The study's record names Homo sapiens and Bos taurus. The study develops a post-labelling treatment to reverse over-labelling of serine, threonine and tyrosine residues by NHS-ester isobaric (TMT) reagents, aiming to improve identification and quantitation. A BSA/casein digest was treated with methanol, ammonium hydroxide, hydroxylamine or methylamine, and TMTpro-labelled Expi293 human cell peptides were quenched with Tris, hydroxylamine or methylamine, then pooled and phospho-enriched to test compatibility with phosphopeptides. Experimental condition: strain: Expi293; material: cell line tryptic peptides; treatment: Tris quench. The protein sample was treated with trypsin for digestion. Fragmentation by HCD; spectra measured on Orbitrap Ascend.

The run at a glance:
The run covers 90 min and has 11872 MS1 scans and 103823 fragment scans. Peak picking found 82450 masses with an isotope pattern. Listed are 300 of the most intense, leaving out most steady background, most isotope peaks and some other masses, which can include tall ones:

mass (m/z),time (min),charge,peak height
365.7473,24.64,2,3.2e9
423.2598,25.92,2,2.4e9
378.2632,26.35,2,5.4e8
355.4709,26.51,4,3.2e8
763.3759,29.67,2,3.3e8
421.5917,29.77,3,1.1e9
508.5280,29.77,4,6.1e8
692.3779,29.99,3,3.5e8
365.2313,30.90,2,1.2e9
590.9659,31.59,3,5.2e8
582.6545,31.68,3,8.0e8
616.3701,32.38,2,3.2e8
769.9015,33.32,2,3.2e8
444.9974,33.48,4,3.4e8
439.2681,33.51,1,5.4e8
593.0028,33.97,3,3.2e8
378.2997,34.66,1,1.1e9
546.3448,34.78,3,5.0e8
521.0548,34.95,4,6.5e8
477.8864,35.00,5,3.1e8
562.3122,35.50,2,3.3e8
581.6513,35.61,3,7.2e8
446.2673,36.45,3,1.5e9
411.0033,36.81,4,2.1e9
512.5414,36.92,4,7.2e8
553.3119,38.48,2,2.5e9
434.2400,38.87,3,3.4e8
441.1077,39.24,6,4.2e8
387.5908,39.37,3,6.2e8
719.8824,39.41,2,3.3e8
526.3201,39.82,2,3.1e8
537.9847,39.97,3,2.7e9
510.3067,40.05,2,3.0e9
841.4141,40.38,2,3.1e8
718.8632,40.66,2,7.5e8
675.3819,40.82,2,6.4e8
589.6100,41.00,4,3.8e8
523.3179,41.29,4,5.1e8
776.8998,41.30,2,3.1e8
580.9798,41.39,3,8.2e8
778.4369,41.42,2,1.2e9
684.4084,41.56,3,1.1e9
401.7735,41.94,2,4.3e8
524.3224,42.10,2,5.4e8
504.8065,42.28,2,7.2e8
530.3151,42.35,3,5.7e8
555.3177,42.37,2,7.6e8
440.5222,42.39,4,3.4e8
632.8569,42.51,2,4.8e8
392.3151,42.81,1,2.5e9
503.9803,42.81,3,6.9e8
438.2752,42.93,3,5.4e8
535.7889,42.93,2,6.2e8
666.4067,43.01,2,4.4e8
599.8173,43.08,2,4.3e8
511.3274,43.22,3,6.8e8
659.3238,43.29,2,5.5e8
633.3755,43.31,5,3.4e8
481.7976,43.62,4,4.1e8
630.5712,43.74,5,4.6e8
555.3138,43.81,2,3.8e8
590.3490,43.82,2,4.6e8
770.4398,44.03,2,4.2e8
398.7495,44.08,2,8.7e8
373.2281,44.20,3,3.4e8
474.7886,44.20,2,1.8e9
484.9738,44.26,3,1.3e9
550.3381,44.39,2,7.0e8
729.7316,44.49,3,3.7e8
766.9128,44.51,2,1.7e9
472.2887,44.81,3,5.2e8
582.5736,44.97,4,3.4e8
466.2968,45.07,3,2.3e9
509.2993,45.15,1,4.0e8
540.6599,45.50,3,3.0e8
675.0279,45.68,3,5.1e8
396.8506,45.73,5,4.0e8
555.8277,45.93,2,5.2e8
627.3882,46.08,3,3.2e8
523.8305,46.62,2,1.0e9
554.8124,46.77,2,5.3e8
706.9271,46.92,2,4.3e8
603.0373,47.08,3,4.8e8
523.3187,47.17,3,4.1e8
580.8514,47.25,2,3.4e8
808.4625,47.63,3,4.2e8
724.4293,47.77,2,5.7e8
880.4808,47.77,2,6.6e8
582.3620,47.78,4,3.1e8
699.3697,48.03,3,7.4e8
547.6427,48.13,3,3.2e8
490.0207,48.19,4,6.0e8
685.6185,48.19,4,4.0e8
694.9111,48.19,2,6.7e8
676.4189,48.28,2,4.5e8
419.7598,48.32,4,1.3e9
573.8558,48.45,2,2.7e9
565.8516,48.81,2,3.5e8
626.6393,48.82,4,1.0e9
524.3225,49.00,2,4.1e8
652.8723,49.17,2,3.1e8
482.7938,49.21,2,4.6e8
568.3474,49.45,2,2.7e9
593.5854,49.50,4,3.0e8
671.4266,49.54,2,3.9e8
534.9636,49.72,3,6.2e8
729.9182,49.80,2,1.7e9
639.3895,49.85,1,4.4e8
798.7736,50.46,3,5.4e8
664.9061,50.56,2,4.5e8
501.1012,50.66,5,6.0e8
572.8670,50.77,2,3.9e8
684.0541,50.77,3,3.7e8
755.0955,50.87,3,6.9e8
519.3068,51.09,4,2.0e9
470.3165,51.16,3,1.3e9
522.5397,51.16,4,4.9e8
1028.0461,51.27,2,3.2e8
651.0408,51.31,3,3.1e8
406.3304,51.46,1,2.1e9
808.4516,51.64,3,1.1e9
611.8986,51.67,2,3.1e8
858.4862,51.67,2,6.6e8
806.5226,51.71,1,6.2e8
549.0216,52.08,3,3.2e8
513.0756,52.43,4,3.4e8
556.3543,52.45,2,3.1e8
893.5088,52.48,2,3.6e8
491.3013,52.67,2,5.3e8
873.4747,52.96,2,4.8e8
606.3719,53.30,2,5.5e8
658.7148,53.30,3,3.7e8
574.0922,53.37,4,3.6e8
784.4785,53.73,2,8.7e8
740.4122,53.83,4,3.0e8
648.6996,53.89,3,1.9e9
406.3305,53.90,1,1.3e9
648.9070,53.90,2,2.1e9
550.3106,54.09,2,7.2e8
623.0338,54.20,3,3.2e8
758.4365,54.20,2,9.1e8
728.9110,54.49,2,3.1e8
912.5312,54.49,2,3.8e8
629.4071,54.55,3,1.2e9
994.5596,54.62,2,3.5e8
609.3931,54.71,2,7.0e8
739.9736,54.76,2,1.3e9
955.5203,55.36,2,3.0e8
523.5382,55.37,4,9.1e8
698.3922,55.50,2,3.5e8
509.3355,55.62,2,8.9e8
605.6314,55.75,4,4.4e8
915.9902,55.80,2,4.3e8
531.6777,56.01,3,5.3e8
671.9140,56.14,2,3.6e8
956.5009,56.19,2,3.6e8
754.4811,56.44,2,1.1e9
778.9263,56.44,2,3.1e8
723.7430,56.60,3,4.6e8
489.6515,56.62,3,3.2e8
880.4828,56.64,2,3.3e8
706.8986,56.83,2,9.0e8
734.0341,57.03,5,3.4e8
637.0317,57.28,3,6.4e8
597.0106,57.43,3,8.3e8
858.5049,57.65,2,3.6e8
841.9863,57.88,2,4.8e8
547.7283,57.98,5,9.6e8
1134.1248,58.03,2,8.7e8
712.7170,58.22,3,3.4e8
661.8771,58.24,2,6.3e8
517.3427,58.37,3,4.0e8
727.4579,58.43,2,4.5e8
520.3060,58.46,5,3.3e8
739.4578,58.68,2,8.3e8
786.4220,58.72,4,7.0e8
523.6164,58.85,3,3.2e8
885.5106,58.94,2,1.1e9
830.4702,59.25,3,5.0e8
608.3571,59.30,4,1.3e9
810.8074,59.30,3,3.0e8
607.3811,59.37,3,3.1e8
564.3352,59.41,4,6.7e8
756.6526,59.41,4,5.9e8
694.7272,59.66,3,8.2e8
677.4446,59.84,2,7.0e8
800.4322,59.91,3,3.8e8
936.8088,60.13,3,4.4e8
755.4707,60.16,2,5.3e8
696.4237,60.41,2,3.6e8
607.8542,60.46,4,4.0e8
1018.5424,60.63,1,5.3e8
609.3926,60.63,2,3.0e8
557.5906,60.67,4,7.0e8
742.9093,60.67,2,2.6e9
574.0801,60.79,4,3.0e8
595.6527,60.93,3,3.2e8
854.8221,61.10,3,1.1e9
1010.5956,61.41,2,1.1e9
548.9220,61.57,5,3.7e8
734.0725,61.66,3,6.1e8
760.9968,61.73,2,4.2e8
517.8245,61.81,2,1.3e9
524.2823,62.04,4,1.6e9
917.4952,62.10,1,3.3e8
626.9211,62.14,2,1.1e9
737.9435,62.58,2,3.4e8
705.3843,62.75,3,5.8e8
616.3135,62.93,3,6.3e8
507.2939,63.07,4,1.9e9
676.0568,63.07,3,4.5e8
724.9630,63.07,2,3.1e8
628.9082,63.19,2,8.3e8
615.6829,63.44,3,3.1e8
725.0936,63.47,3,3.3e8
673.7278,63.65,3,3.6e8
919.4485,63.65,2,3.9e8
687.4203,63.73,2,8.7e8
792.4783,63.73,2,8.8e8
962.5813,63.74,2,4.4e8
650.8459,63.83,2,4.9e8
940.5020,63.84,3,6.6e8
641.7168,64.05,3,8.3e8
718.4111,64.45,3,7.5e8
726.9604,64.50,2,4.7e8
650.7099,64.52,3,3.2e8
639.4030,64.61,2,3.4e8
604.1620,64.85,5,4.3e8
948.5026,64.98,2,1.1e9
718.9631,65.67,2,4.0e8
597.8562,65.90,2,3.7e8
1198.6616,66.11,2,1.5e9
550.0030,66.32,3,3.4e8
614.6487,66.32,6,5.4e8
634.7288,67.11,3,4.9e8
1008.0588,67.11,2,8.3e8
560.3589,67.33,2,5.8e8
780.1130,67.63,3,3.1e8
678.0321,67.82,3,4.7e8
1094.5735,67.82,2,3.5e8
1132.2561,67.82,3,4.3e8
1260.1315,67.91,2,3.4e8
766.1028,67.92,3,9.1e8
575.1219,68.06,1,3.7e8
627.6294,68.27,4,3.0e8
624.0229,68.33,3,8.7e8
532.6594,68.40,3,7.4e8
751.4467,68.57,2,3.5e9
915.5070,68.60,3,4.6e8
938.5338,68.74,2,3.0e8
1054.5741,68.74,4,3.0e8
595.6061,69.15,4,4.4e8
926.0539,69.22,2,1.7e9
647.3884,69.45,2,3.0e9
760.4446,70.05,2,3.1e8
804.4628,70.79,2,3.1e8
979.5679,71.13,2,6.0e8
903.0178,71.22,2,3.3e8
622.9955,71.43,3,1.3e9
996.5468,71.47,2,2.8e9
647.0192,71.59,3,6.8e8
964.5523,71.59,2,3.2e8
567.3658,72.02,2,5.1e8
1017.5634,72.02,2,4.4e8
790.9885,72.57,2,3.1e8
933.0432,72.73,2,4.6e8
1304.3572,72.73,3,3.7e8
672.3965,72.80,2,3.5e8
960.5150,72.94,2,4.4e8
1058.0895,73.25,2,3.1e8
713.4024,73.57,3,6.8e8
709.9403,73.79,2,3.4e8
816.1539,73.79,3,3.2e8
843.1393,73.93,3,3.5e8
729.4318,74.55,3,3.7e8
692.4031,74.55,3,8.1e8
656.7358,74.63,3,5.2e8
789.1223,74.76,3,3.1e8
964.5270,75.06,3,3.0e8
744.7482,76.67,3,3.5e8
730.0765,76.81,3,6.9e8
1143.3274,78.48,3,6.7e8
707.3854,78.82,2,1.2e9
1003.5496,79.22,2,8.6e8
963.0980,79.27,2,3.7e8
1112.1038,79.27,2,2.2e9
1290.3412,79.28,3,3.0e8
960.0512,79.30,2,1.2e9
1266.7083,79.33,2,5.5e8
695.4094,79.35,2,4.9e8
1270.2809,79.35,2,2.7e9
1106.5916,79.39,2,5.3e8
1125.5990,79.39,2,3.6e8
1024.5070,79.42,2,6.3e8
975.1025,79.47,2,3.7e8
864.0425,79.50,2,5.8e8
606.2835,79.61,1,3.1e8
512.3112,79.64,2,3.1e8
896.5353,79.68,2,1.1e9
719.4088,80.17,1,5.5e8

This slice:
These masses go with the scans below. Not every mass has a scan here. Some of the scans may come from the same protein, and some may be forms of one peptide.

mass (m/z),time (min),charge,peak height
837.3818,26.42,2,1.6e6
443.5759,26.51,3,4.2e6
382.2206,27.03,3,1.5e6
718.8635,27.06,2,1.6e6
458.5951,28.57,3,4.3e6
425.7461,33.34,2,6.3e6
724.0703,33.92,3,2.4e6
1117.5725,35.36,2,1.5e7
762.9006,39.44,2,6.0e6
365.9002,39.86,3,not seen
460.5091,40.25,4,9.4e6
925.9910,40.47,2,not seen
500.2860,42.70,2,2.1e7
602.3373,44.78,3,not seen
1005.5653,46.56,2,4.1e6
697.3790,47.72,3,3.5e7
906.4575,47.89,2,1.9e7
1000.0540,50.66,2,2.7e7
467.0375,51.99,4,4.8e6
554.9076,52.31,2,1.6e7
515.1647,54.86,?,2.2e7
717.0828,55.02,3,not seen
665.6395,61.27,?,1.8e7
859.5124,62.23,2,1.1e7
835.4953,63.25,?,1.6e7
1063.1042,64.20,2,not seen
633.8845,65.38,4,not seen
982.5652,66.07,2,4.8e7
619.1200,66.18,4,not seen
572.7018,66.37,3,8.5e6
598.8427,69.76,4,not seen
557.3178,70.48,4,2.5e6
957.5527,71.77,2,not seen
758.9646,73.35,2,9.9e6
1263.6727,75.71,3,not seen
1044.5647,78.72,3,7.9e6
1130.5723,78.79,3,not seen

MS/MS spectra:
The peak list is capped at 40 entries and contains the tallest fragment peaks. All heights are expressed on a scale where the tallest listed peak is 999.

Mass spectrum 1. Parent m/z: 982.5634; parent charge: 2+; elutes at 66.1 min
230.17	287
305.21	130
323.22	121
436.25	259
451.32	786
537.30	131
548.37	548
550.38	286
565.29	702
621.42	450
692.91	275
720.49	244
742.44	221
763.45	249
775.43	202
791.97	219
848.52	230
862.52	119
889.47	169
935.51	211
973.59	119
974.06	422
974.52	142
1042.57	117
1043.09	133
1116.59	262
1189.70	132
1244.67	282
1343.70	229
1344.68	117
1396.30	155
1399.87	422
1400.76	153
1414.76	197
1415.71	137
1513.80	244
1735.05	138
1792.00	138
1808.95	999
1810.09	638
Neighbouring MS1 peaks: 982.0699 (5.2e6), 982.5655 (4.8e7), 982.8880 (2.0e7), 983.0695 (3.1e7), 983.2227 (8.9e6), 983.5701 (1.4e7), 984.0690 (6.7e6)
Leading candidate: (+304.21)-MEPLNNLQVAVK(+304.21)
Chance of being right: 0.99
From: AP-2 complex subunit beta (AP2B1, P63010) (or a close relative)
Assigned peaks:
- y1, 451.32
- y2, 550.38
- y3, 621.42
- y4, 720.49
- y8, 1189.70
- y10, 1399.87
- b1, 436.25
- b2, 565.29
- b4, 775.43
- b5, 889.47
- b7, 1116.59
- b8, 1244.67
- b9, 1343.70
- b10, 1414.76
- a2, 537.30
- precursor-NH3++, 974.06
- intact tag, 305.21

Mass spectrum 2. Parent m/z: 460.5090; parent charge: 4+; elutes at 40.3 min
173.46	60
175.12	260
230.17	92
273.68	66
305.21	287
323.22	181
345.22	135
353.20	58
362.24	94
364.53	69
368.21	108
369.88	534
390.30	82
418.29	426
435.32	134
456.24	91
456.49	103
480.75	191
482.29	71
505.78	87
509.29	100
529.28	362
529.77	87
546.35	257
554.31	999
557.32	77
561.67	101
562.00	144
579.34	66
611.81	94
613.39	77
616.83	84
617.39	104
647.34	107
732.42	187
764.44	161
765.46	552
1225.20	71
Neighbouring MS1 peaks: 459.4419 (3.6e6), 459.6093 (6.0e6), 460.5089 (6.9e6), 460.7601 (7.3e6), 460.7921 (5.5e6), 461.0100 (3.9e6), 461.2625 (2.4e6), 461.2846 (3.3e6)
Leading candidate: (+304.21)-LQADPQRFPHGIR
Chance of being right: 0.99
From: Alpha-galactosidase A (GLA, P06280)
Assigned peaks:
- y1, 175.12
- y3, 345.22
- y4, 482.29
- y5, 579.34
- y8++, 505.78
- y9++, 554.31
- y9+++, 369.88
- y10++, 611.81
- y11++, 647.34
- b1, 418.29
- b2, 546.35
- b3, 617.39
- b4, 732.42
- b7++, 557.32
- a1, 390.30
- PQRF internal, 529.28
- intact tag, 305.21

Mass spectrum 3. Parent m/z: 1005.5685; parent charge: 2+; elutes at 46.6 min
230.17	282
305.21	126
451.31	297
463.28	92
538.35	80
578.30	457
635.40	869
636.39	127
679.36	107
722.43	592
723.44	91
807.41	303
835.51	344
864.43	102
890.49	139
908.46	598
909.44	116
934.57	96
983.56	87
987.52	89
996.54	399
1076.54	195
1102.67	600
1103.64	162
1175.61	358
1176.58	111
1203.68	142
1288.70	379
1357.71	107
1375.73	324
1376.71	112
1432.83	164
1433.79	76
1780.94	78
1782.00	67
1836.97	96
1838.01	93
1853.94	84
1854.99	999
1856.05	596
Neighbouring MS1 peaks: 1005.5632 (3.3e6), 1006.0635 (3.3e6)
Leading candidate: (+304.21)-GTDTQTPAVLSPSK(+304.21)
Chance of being right: 0.99
From: 28S rRNA (cytosine(4447)-C(5))-methyltransferase (NOP2, P46087)
Assigned peaks:
- y1, 451.31
- y2, 538.35
- y3, 635.40
- y4, 722.43
- y5, 835.51
- y6, 934.57
- y8, 1102.67
- y11, 1432.83
- b2, 463.28
- b3, 578.30
- b4, 679.36
- b5, 807.41
- b6, 908.46
- b8, 1076.54
- b9, 1175.61
- b10, 1288.70
- b11, 1375.73
- b11-H2O, 1357.71
- precursor-H2O++, 996.54
- intact tag, 305.21

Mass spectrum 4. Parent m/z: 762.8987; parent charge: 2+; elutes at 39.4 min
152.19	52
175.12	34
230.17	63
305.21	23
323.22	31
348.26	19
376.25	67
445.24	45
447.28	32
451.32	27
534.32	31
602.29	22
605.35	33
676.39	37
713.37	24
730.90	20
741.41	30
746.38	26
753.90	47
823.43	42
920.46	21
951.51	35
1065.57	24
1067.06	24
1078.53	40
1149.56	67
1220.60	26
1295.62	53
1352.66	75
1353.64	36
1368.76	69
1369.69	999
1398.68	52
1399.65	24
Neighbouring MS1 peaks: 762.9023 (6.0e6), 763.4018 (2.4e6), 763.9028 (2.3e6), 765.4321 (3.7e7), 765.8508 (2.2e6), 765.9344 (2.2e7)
Leading candidate: (+304.21)-AASAAFQENVGR
Chance of being right: 0.99
From: Tubulin-specific chaperone D (TBCD, Q9BTW9)
Assigned peaks:
- y1, 175.12
- y4, 445.24
- y8, 920.46
- y10, 1078.53
- y11, 1149.56
- b1, 376.25
- b2, 447.28
- b3, 534.32
- b4, 605.35
- b5, 676.39
- b7, 951.51
- a1, 348.26
- precursor-H2O++, 753.90
- intact tag, 305.21

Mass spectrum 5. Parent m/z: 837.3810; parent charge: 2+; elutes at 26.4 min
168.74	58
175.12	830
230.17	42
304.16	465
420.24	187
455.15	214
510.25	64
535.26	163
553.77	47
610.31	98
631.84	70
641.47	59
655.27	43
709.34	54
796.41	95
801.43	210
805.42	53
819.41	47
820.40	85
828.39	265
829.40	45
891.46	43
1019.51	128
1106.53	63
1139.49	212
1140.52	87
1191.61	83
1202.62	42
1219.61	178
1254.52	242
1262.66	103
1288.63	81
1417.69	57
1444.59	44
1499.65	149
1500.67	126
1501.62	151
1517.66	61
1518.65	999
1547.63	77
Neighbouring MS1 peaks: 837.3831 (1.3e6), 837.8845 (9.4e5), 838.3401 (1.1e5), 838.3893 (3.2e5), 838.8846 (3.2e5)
Leading candidate: (+304.21)-DDREAQSIC(+47.98)ER
Chance of being right: 0.90
From: AP-2 complex subunit beta (AP2B1, P63010) (or a close relative)
Assigned peaks:
- y1, 175.12
- y2, 304.16
- y3, 455.15
- y5, 655.27
- y9, 1139.49
- y10, 1254.52
- b1, 420.24
- b2, 535.26
- b4, 820.40
- b6, 1019.51
- b6++, 510.25
- b7, 1106.53
- b7++, 553.77
- b8, 1219.61
- b8++, 610.31
- b10, 1499.65
- a8, 1191.61

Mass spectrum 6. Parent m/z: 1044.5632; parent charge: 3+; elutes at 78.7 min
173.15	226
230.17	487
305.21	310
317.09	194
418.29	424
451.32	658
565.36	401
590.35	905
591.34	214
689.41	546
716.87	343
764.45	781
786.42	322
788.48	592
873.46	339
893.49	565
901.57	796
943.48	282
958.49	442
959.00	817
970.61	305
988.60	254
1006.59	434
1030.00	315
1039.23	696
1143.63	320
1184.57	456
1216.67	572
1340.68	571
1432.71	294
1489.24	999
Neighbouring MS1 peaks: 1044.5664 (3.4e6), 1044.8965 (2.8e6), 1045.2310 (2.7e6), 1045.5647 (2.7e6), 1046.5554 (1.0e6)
Leading candidate: (+304.21)-IGDVVLSIDGINAQGMTHLEAQNK(+304.21)
Chance of being right: 0.99
From: PDZ and LIM domain protein 5 (PDLIM5, Q96HC4)
Assigned peaks:
- y1, 451.32
- y2, 565.36
- y4, 764.45
- y5, 893.49
- y6, 1006.59
- y7, 1143.63
- y10++, 716.87
- y13++, 873.46
- y15++, 958.49
- b1, 418.29
- b3, 590.35
- b4, 689.41
- b5, 788.48
- b6, 901.57
- b7, 988.60
- intact tag, 305.21
- y15++ isotope, 959.00

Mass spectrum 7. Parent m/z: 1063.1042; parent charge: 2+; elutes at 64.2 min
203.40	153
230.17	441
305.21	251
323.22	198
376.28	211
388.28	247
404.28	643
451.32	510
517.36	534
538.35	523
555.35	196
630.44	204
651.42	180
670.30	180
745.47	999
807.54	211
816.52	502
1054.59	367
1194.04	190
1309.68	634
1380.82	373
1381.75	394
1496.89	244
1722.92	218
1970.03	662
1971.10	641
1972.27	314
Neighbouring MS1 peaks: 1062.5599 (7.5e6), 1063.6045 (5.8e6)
Leading candidate: (+304.21)-VLLDAPC(+57.02)SGTGVISK(+304.21)
Chance of being right: 0.99
From: 28S rRNA (cytosine(4447)-C(5))-methyltransferase (NOP2, P46087)
Assigned peaks:
- y1, 451.32
- y2, 538.35
- y3, 651.42
- b1, 404.28
- b2, 517.36
- b4, 745.47
- b5, 816.52
- a1, 376.28
- precursor-NH3++, 1054.59
- intact tag, 305.21

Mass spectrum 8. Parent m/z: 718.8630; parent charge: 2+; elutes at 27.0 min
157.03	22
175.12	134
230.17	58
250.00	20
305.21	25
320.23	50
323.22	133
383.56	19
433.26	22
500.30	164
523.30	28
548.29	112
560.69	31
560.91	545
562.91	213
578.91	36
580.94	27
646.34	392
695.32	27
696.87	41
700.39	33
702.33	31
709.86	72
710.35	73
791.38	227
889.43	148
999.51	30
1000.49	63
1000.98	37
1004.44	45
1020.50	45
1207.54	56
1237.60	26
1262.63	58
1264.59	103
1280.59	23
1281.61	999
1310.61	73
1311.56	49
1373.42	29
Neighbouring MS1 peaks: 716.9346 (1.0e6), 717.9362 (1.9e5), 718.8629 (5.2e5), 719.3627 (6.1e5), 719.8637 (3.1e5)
Leading candidate: (+304.21)-QDQDAGTIER
Chance of being right: 0.90
From: DNA-directed RNA polymerase, mitochondrial (POLRMT, O00411)
Assigned peaks:
- y1, 175.12
- y6, 646.34
- y8, 889.43
- b1, 433.26
- b2, 548.29
- b4, 791.38
- precursor-H2O++, 709.86
- precursor-NH3++, 710.35

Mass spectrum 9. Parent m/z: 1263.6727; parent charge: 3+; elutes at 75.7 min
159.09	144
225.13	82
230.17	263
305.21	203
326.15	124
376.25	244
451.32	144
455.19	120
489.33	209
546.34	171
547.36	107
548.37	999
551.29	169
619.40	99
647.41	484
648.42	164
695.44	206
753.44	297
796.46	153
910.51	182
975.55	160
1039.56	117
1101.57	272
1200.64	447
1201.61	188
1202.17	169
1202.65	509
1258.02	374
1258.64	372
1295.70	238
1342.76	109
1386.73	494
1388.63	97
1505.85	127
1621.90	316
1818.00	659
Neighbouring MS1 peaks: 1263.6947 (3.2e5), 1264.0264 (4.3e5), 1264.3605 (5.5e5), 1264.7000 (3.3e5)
Leading candidate: (+304.21)-ALGTPNNEVWPEVESLQDYK(+304.21)NTFPK(+304.21)
Chance of being right: 0.90
From: Cyclin-dependent kinase 1 (CDK1, P06493)
Assigned peaks:
- y1, 451.32
- y2, 548.37
- y3, 695.44
- y5, 910.51
- y7++, 753.44
- y12++, 1039.56
- y15++, 1202.17
- b1, 376.25
- b2, 489.33
- b3, 546.34
- b4, 647.41
- b8, 1101.57
- b9, 1200.64
- b10, 1386.73
- a4, 619.40
- precursor-NH3+++, 1258.02
- Imm-W, 159.09
- intact tag, 305.21

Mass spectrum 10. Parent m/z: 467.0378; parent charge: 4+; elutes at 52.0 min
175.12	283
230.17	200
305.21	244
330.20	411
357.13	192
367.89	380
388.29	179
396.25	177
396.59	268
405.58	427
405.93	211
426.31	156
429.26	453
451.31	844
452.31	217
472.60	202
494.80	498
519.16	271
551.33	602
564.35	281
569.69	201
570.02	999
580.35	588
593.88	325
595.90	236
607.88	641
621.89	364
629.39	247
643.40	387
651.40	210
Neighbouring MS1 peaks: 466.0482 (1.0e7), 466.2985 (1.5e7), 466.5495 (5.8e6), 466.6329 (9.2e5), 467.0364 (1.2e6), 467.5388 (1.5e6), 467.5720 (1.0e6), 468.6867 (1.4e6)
Leading candidate: (+304.21)-RRIEELLAEK(+304.21)
Chance of being right: 0.98
From: NEDD8-activating enzyme E1 catalytic subunit (UBA3, Q8TBC4)
Assigned peaks:
- y1, 451.31
- y2, 580.35
- y3, 651.40
- b5++, 494.80
- b5+++, 330.20
- b6++, 551.33
- b6+++, 367.89
- b7++, 607.88
- b7+++, 405.58
- b8++, 643.40
- b8+++, 429.26
- intact tag, 305.21

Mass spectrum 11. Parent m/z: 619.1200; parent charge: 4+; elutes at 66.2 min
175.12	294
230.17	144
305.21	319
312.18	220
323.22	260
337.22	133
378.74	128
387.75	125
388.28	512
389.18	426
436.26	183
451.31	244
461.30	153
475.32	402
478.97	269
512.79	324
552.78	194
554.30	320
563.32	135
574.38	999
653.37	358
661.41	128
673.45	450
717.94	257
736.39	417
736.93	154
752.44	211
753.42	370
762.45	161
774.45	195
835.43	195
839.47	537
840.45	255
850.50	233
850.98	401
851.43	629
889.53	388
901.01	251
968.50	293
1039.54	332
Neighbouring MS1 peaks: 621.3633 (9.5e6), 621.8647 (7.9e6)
Leading candidate: (+304.21)-GLVVTDLK(+304.21)AESVVLEHR
Chance of being right: 0.99
From: Chitinase domain-containing protein 1 (CHID1, Q9BWS9)
Assigned peaks:
- y1, 175.12
- y2, 312.18
- y4, 554.30
- y5, 653.37
- y6, 752.44
- y7, 839.47
- y8, 968.50
- y9, 1039.54
- y12++, 850.50
- y13++, 901.01
- b2, 475.32
- b3, 574.38
- b4, 673.45
- b6, 889.53
- b8++, 717.94
- DLK(+304.21) internal, 661.41
- intact tag, 305.21

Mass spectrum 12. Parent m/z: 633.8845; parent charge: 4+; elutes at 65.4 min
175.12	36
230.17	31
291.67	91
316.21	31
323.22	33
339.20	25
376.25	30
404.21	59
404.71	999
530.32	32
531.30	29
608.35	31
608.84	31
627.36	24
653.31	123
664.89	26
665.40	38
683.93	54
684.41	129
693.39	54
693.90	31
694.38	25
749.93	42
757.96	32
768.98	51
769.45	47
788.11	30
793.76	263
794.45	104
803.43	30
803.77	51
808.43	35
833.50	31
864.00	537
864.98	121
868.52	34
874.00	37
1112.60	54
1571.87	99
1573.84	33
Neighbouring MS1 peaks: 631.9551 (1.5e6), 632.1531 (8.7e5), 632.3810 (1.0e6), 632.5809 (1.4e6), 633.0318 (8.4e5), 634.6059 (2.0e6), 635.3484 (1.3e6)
Leading candidate: no peptide assigned

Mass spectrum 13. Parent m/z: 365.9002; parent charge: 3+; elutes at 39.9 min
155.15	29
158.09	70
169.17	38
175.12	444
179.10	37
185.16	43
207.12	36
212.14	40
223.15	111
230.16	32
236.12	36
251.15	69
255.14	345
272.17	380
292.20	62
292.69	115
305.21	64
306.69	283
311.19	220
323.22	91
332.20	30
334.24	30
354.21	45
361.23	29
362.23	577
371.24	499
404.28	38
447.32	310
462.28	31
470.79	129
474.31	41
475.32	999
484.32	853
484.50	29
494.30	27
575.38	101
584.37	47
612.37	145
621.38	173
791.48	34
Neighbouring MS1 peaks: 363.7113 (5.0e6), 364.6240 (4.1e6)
Leading candidate: (+304.21)-GLHIVPR
Chance of being right: 0.99
From: Chitinase domain-containing protein 1 (CHID1, Q9BWS9)
Assigned peaks:
- y1, 175.12
- y2, 272.17
- y3, 371.24
- y4, 484.32
- y5, 621.38
- y5++, 311.19
- b1, 362.23
- b2, 475.32
- b3, 612.37
- b3++, 306.69
- y1-NH3, 158.09
- y2-NH3, 255.14
- y3-NH3, 354.21
- a1, 334.24
- a2, 447.32
- LH-CO internal, 223.15
- LH internal, 251.15

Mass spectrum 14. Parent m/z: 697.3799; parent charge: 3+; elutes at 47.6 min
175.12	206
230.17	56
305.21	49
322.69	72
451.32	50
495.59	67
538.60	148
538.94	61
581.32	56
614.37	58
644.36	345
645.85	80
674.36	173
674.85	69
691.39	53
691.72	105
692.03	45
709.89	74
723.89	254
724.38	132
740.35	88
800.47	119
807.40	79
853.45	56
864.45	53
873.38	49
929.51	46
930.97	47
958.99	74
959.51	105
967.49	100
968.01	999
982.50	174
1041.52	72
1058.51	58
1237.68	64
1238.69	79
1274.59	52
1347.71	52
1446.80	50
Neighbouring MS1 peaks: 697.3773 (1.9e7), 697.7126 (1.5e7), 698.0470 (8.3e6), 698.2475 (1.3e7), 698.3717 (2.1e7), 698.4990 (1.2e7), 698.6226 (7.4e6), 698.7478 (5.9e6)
Leading candidate: (+304.21)-IRLESEEEGVPSTAIR
Chance of being right: 0.90
From: Cyclin-dependent kinase 1 (CDK1, P06493)
Assigned peaks:
- y1, 175.12
- y6, 644.36
- y6++, 322.69
- y8, 800.47
- y9, 929.51
- b7++, 581.32
- b8++, 645.85
- b9, 1347.71
- b9++, 674.36
- b10, 1446.80
- b10++, 723.89
- y10-NH3, 1041.52
- precursor-H2O+++, 691.39
- precursor-NH3+++, 691.72

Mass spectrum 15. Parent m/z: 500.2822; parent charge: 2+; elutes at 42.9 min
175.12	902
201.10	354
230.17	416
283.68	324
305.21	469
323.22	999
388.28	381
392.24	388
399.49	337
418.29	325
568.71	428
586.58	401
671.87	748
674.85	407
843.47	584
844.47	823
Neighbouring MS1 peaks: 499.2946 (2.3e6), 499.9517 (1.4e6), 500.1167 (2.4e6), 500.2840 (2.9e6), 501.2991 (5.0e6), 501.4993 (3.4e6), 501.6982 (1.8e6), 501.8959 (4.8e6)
Leading candidate: unidentified

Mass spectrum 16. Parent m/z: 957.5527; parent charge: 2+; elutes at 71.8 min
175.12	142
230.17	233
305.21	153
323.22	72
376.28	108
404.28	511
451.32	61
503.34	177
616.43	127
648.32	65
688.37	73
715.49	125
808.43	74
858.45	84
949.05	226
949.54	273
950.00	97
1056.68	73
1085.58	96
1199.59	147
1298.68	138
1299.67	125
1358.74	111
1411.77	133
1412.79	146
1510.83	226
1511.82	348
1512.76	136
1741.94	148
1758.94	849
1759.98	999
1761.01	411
Leading candidate: (+304.21)-VVLVNNILQNAQER
Chance of being right: 0.99
From: SNARE-associated protein Snapin (SNAPIN, O95295)
Assigned peaks:
- y1, 175.12
- y7, 858.45
- y9, 1085.58
- y10, 1199.59
- y11, 1298.68
- y12, 1411.77
- y13, 1510.83
- b1, 404.28
- b2, 503.34
- b3, 616.43
- b4, 715.49
- b7, 1056.68
- precursor-NH3++, 949.05

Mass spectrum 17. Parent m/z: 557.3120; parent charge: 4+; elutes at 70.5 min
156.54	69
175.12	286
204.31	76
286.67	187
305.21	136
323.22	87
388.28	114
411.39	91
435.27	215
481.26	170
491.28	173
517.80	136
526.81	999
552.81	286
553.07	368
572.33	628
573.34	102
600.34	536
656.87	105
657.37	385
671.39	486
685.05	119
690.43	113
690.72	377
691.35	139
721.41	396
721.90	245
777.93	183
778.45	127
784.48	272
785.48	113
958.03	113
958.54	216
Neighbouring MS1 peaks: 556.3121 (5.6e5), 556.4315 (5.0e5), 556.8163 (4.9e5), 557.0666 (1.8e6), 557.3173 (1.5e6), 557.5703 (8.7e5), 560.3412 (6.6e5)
Leading candidate: (+304.21)-ADEK(+304.21)FNQ(+0.98)LVHFLR
Chance of being right: 0.60
Next best: (+304.21)-ADEK(+304.21)FNQLVHFLR isolated at M+1 (confidence 0.15); (+304.21)-ADEK(+304.21)FN(+0.98)QLVHFLR (confidence 0.15)
The extra dalton could be deamidation or an isotope peak.
From: ATP-dependent RNA helicase DDX55 (DDX55, Q8NHQ9)
Assigned peaks under the best match:
- y1, 175.12
- y3, 435.27
- y4, 572.33
- y4++, 286.67
- y5, 671.39
- y6, 784.48
- b2, 491.28
- b4++, 526.81
- b5++, 600.34
- b6++, 657.37
- b7++, 721.90
- b4-H2O++, 517.80
- precursor-H2O++++, 552.81
- precursor-NH3++++, 553.07
- intact tag, 305.21

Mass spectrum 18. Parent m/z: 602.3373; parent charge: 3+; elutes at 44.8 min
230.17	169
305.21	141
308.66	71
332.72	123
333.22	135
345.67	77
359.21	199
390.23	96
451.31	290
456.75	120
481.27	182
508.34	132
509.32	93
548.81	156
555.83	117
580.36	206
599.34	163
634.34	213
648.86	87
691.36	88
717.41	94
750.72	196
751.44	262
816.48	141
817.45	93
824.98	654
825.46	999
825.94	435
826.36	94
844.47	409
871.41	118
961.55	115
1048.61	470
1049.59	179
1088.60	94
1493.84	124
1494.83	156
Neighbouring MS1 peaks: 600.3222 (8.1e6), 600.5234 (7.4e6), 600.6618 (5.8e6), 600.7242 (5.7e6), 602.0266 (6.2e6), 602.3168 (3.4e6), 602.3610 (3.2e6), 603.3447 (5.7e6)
Leading candidate: (+304.21)-GSQGPLPFHEK(+304.21)
Chance of being right: 0.99
From: Mitochondrial dicarboxylate carrier (SLC25A10, Q9UBX3)
Assigned peaks:
- y1, 451.31
- y2, 580.36
- y3, 717.41
- y3++, 359.21
- y5, 961.55
- y5++, 481.27
- b4, 634.34
- b6, 844.47
- b8, 1088.60
- a6, 816.48
- intact tag, 305.21

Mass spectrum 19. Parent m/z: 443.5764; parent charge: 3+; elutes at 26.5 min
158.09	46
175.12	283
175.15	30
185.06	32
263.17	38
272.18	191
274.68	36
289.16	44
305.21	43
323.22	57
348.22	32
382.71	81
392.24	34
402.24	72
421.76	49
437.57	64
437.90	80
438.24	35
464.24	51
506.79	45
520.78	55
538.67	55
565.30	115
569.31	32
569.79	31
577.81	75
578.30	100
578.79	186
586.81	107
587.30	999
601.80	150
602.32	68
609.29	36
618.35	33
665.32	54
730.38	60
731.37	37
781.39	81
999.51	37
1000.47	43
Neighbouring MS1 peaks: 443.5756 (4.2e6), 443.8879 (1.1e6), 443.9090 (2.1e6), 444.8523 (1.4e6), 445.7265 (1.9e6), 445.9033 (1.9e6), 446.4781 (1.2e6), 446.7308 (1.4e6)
Leading candidate: (+304.21)-SRSEYLNR
Chance of being right: 0.99
From: 28S rRNA (cytosine(4447)-C(5))-methyltransferase (NOP2, P46087)
Assigned peaks:
- y1, 175.12
- y2, 289.16
- y3, 402.24
- y4, 565.30
- b1, 392.24
- b2++, 274.68
- b4++, 382.71
- b5++, 464.24
- b6++, 520.78
- b7++, 577.81
- y1-NH3, 158.09
- b3-NH3, 618.35
- precursor-H2O+++, 437.57
- precursor-NH3+++, 437.90
- intact tag, 305.21

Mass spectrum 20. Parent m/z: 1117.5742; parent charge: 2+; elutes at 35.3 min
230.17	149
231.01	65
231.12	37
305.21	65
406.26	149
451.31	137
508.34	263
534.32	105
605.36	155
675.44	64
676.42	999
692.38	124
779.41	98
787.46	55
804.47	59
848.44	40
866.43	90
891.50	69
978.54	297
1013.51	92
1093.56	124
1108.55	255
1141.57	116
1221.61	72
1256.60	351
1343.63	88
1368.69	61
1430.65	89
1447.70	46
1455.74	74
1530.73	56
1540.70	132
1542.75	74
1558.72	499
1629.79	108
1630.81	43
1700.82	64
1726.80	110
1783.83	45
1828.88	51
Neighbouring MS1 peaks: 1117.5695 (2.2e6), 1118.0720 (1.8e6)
Leading candidate: (+304.21)-TQASSSFQDSSQPAGK(+304.21)
Chance of being right: 0.99
From: 28S rRNA (cytosine(4447)-C(5))-methyltransferase (NOP2, P46087)
Assigned peaks:
- y1, 451.31
- y2, 508.34
- y4, 676.42
- y5, 804.47
- y6, 891.50
- y7, 978.54
- y8, 1093.56
- y9, 1221.61
- y10, 1368.69
- y11, 1455.74
- y12, 1542.75
- y13, 1629.79
- y14, 1700.82
- y15, 1828.88
- b1, 406.26
- b2, 534.32
- b3, 605.36
- b4, 692.38
- b5, 779.41
- b6, 866.43
- b7, 1013.51
- b8, 1141.57
- b9, 1256.60
- b10, 1343.63
- b11, 1430.65
- b12, 1558.72
- b14, 1726.80
- b15, 1783.83
- y5-NH3, 787.46
- b6-H2O, 848.44
- b12-H2O, 1540.70
- a12, 1530.73
- precursor-H2O++, 1108.55
- intact tag, 305.21

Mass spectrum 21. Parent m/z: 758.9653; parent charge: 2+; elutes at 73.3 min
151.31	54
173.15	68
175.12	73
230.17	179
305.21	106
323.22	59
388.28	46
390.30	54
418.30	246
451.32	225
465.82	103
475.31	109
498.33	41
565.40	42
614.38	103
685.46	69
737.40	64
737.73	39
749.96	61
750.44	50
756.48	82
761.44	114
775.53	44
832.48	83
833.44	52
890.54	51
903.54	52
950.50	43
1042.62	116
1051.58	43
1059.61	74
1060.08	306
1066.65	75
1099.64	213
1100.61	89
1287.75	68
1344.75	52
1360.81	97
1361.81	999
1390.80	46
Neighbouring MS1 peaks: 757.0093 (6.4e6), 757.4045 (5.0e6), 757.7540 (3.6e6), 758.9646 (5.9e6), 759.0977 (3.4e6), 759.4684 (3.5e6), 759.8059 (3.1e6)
Leading candidate: (+304.21)-LGPLAFYK(+304.21)
Chance of being right: 0.99
From: Mitochondrial dicarboxylate carrier (SLC25A10, Q9UBX3)
Assigned peaks:
- y1, 451.32
- y2, 614.38
- y3, 761.44
- y4, 832.48
- y6, 1042.62
- y7, 1099.64
- b1, 418.30
- b2, 475.31
- b4, 685.46
- b5, 756.48
- b6, 903.54
- a1, 390.30
- precursor-H2O++, 749.96
- precursor-NH3++, 750.44
- intact tag, 305.21

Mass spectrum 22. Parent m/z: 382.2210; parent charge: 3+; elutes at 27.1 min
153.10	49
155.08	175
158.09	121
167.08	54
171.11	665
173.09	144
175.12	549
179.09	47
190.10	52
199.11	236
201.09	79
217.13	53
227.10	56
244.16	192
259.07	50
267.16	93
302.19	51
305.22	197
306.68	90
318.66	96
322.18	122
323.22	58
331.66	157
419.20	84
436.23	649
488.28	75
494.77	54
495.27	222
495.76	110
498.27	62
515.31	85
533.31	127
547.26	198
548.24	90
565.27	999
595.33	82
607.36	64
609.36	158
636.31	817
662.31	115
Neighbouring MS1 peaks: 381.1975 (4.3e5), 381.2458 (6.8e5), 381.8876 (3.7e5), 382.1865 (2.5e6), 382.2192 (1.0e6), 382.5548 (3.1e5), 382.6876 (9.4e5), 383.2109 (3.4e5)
Leading candidate: (+304.21)-PMPPSRR
Chance of being right: 0.35
Next best: (+304.21)-MPSPRPR (confidence 0.10)
The fragments do not clearly separate these candidates.
Assigned peaks under the best match:
- y1, 175.12
- y4, 515.31
- y5++, 306.68
- b2, 533.31
- y1-NH3, 158.09
- y4-NH3, 498.27
- y5-NH3, 595.33

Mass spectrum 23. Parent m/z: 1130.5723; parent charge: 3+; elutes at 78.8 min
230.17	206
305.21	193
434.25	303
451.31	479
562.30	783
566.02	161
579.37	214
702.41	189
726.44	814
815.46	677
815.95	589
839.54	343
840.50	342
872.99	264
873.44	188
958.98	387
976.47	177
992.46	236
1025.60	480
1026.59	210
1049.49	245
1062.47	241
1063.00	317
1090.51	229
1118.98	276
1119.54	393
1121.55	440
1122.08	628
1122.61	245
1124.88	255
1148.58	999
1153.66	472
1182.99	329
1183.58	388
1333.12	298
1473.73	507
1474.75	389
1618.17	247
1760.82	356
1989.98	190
Leading candidate: (+304.21)-EQPFGEGVPLDGDDPEHIQWIFQK(+304.21)
Chance of being right: 0.90
From: NEDD8-activating enzyme E1 catalytic subunit (UBA3, Q8TBC4)
Assigned peaks:
- y1, 451.31
- y2, 579.37
- y3, 726.44
- y4, 839.54
- y5, 1025.60
- y6, 1153.66
- y8++, 702.41
- y10++, 815.46
- y11++, 872.99
- y13++, 958.98
- y16++, 1121.55
- b1, 434.25
- b2, 562.30
- b8, 1148.58
- b11, 1473.73
- b14, 1760.82
- b17++, 1062.47
- precursor-NH3+++, 1124.88
- intact tag, 305.21

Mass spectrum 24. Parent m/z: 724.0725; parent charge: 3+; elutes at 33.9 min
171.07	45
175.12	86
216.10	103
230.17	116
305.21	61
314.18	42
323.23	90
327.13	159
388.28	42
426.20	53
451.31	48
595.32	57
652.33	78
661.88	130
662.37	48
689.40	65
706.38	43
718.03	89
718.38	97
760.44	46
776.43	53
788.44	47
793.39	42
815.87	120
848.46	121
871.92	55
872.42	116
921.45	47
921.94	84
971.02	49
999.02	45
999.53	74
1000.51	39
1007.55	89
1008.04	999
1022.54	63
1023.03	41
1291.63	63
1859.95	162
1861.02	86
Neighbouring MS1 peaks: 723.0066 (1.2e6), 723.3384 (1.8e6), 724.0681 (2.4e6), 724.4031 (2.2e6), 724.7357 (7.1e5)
Leading candidate: (+304.21)-ANESSPK(+304.21)PVGPPPER
Chance of being right: 0.99
From: Allograft inflammatory factor 1-like (AIF1L, Q9BQI0)
Assigned peaks:
- y1, 175.12
- y5, 595.32
- y6, 652.33
- y8, 848.46
- y10++, 689.40
- y12++, 776.43
- b4, 706.38
- b5, 793.39
- b7++, 661.88
- b10++, 788.44
- b6-H2O, 872.42
- intact tag, 305.21

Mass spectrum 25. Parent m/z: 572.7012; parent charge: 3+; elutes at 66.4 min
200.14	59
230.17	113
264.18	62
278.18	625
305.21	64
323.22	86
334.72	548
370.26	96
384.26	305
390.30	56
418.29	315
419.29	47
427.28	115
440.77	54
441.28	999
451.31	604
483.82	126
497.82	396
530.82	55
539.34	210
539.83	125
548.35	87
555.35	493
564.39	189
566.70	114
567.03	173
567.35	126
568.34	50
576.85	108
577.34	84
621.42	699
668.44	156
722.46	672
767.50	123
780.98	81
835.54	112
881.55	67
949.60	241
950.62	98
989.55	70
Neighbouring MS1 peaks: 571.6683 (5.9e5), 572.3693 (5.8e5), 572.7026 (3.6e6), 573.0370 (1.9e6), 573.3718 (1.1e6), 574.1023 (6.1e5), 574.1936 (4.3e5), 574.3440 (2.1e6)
Leading candidate: (+304.21)-IHLVNLTGLK(+304.21)
Chance of being right: 0.99
From: DNA-directed RNA polymerase, mitochondrial (POLRMT, O00411)
Assigned peaks:
- y1, 451.31
- y2, 564.39
- y3, 621.42
- y4, 722.46
- y6, 949.60
- b1, 418.29
- b2, 555.35
- b2++, 278.18
- b3, 668.44
- b3++, 334.72
- b4, 767.50
- b4++, 384.26
- b5, 881.55
- b5++, 441.28
- b6++, 497.82
- b8++, 576.85
- b7-H2O++, 539.34
- b7-NH3++, 539.83
- b8-NH3++, 568.34
- a1, 390.30
- precursor-H2O+++, 566.70
- precursor-NH3+++, 567.03
- intact tag, 305.21

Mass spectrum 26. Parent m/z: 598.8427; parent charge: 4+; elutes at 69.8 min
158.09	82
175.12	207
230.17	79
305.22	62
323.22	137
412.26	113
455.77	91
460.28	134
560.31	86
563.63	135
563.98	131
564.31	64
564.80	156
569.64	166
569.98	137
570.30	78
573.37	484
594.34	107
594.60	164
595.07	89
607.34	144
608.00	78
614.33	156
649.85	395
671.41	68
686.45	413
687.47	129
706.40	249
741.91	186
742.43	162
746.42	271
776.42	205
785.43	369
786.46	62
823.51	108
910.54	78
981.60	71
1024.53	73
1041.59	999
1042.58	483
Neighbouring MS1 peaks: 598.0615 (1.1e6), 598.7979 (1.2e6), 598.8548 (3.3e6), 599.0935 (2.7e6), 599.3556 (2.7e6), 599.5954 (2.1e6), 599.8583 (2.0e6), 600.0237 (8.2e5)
Leading candidate: not identified

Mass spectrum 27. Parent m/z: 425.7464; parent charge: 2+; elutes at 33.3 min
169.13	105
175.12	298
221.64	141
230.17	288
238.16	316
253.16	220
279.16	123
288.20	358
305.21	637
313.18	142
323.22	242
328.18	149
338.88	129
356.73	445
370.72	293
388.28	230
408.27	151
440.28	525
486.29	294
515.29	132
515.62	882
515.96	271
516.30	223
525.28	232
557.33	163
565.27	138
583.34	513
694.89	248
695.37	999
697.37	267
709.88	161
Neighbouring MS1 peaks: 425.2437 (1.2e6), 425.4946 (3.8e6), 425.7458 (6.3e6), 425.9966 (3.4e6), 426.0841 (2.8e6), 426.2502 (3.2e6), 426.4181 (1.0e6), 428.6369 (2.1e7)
Leading candidate: unassigned

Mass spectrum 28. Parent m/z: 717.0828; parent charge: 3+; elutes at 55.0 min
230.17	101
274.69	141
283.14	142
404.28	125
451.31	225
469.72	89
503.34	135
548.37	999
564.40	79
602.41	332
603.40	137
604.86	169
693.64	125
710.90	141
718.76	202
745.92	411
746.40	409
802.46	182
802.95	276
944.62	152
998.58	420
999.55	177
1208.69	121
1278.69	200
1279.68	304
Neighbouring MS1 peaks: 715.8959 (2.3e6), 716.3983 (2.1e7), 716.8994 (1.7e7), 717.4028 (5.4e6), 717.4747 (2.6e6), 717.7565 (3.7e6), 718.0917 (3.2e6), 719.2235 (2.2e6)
Leading candidate: not identified

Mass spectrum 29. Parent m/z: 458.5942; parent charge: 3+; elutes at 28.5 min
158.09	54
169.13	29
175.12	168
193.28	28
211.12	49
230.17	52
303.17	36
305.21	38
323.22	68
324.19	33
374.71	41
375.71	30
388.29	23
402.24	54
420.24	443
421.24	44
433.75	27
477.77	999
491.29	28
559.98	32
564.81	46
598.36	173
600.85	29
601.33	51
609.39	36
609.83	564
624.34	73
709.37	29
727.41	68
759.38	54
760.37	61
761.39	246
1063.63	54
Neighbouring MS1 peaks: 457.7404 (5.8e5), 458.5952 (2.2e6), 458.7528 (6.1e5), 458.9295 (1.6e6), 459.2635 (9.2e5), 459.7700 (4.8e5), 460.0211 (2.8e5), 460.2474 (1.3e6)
Leading candidate: (+304.21)-DAREPVVGAR
Chance of being right: 0.99
From: Chitinase domain-containing protein 1 (CHID1, Q9BWS9)
Assigned peaks:
- y1, 175.12
- y3, 303.17
- y4, 402.24
- y6, 598.36
- y7, 727.41
- y9++, 477.77
- b1, 420.24
- b3++, 324.19
- b8++, 564.81
- y1-NH3, 158.09
- intact tag, 305.21

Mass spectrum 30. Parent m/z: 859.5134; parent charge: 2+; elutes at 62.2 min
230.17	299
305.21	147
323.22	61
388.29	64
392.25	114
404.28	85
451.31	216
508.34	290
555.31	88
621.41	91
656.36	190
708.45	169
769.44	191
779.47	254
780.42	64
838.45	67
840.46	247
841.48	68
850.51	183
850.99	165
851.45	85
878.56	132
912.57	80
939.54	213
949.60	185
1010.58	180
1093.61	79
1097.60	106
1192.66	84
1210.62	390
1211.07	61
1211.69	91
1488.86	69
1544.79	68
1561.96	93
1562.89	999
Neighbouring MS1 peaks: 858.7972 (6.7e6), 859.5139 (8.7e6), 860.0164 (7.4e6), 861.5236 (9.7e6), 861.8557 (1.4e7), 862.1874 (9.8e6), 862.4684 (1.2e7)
Leading candidate: (+304.21)-SYTIAVASLGK(+304.21)
Chance of being right: 0.99
From: Alpha-galactosidase A (GLA, P06280)
Assigned peaks:
- y1, 451.31
- y2, 508.34
- y3, 621.41
- y4, 708.45
- y5, 779.47
- y6, 878.56
- y7, 949.60
- b1, 392.25
- b2, 555.31
- b3, 656.36
- b4, 769.44
- b5, 840.46
- b6, 939.54
- b7, 1010.58
- b8, 1097.60
- b9-H2O, 1192.66
- precursor-H2O++, 850.51
- precursor-NH3++, 850.99

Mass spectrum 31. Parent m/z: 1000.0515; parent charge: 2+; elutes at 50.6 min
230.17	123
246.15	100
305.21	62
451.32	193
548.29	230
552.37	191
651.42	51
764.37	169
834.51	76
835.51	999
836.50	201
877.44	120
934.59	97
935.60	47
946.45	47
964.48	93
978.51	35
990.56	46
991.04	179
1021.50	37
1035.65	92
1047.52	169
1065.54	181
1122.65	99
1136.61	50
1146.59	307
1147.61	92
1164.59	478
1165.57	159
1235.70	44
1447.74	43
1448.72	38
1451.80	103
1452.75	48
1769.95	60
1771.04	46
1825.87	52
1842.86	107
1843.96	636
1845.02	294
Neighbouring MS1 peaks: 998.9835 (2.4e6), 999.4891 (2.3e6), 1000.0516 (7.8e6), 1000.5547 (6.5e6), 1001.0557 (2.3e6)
Leading candidate: (+304.21)-GADSELSTVPSVTK(+304.21)
Chance of being right: 0.99
From: 28S rRNA (cytosine(4447)-C(5))-methyltransferase (NOP2, P46087)
Assigned peaks:
- y1, 451.32
- y2, 552.37
- y3, 651.42
- y5, 835.51
- y6, 934.59
- y7, 1035.65
- y8, 1122.65
- y11, 1451.80
- b3, 548.29
- b5, 764.37
- b6, 877.44
- b7, 964.48
- b8, 1065.54
- b9, 1164.59
- b12, 1447.74
- b8-H2O, 1047.52
- b9-H2O, 1146.59
- precursor-H2O++, 991.04
- intact tag, 305.21

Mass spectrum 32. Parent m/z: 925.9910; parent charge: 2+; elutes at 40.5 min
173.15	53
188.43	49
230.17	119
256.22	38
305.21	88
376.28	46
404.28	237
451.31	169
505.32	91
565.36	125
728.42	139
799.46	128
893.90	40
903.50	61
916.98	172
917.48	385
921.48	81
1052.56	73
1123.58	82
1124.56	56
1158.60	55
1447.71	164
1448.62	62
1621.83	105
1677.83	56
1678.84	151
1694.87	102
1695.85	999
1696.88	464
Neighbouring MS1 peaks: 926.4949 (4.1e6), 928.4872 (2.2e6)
Leading candidate: (+304.21)-VTSTNNMAYNK(+304.21)
Chance of being right: 0.99
From: PDZ and LIM domain protein 5 (PDLIM5, Q96HC4)
Assigned peaks:
- y1, 451.31
- y2, 565.36
- y3, 728.42
- y4, 799.46
- y7, 1158.60
- y10, 1447.71
- b1, 404.28
- b2, 505.32
- b6, 921.48
- b8, 1123.58
- b6-H2O, 903.50
- a1, 376.28
- precursor-H2O++, 916.98
- precursor-NH3++, 917.48
- intact tag, 305.21

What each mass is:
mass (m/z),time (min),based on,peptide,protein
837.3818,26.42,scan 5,(+304.21)-DDREAQSIC(+47.98)ER,AP2B1 (or a close relative)
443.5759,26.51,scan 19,(+304.21)-SRSEYLNR,NOP2
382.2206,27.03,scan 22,(+304.21)-PMPPSRR (only a guess),-
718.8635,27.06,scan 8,(+304.21)-QDQDAGTIER,POLRMT
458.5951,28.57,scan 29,(+304.21)-DAREPVVGAR,CHID1
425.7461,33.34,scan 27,unknown,-
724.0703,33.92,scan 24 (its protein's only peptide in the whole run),(+304.21)-ANESSPK(+304.21)PVGPPPER,AIF1L (rests on one peptide)
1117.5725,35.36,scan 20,(+304.21)-TQASSSFQDSSQPAGK(+304.21),NOP2
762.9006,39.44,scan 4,(+304.21)-AASAAFQENVGR,TBCD
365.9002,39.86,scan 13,(+304.21)-GLHIVPR,CHID1
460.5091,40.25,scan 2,(+304.21)-LQADPQRFPHGIR,GLA
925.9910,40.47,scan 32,(+304.21)-VTSTNNMAYNK(+304.21),PDLIM5
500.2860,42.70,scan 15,unknown,-
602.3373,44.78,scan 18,(+304.21)-GSQGPLPFHEK(+304.21),SLC25A10
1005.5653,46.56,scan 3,(+304.21)-GTDTQTPAVLSPSK(+304.21),NOP2
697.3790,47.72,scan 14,(+304.21)-IRLESEEEGVPSTAIR,CDK1
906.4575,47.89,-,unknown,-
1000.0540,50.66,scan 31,(+304.21)-GADSELSTVPSVTK(+304.21),NOP2
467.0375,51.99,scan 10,(+304.21)-RRIEELLAEK(+304.21),UBA3
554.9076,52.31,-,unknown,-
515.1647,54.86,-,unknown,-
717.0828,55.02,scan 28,unknown,-
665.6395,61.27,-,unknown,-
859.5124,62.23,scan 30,(+304.21)-SYTIAVASLGK(+304.21),GLA
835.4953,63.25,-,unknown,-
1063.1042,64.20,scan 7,(+304.21)-VLLDAPC(+57.02)SGTGVISK(+304.21),NOP2
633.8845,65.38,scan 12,unknown,-
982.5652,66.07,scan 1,(+304.21)-MEPLNNLQVAVK(+304.21),AP2B1 (or a close relative)
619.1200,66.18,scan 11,(+304.21)-GLVVTDLK(+304.21)AESVVLEHR,CHID1
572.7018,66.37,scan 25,(+304.21)-IHLVNLTGLK(+304.21),POLRMT
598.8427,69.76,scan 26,unknown,-
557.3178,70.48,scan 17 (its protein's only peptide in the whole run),(+304.21)-ADEK(+304.21)FNQ(+0.98)LVHFLR (uncertain),DDX55 (rests on one peptide)
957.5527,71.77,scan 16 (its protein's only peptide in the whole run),(+304.21)-VVLVNNILQNAQER,SNAPIN (rests on one peptide)
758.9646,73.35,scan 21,(+304.21)-LGPLAFYK(+304.21),SLC25A10
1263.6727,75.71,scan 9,(+304.21)-ALGTPNNEVWPEVESLQDYK(+304.21)NTFPK(+304.21),CDK1
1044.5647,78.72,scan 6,(+304.21)-IGDVVLSIDGINAQGMTHLEAQNK(+304.21),PDLIM5
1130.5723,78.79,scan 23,(+304.21)-EQPFGEGVPLDGDDPEHIQWIFQK(+304.21),UBA3

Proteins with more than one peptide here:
- Scans 1 and 5: 2 peptides of AP-2 complex subunit beta (AP2B1, P63010). These scans cover residues 233-243 and 797-808 of its 937 residues. Each could also come from a close relative.
- Scans 2 and 30: 2 peptides of Alpha-galactosidase A (GLA, P06280). These scans cover residues 106-118 and 364-374 of its 429 residues.
- Scans 3, 7, 19, 20 and 31: 5 peptides of 28S rRNA (cytosine(4447)-C(5))-methyltransferase (NOP2, P46087). These scans cover residues 262-269, 457-471, 656-685 and 722-735 of its 812 residues.
- Scans 6 and 32: 2 peptides of PDZ and LIM domain protein 5 (PDLIM5, Q96HC4). These scans cover residues 46-69 and 117-127 of its 596 residues.
- Scans 8 and 25: 2 peptides of DNA-directed RNA polymerase, mitochondrial (POLRMT, O00411). These scans cover residues 309-318 and 843-852 of its 1230 residues.
- Scans 9 and 14: 2 peptides of Cyclin-dependent kinase 1 (CDK1, P06493). These scans cover residues 35-50 and 219-243 of its 297 residues.
- Scans 10 and 23: 2 peptides of NEDD8-activating enzyme E1 catalytic subunit (UBA3, Q8TBC4). These scans cover residues 12-21 and 261-284 of its 463 residues.
- Scans 11, 13 and 29: 3 peptides of Chitinase domain-containing protein 1 (CHID1, Q9BWS9). These scans cover residues 49-65, 143-149 and 311-320 of its 393 residues.
- Scans 18 and 21: 2 peptides of Mitochondrial dicarboxylate carrier (SLC25A10, Q9UBX3). These scans cover residues 92-102 and 247-254 of its 287 residues.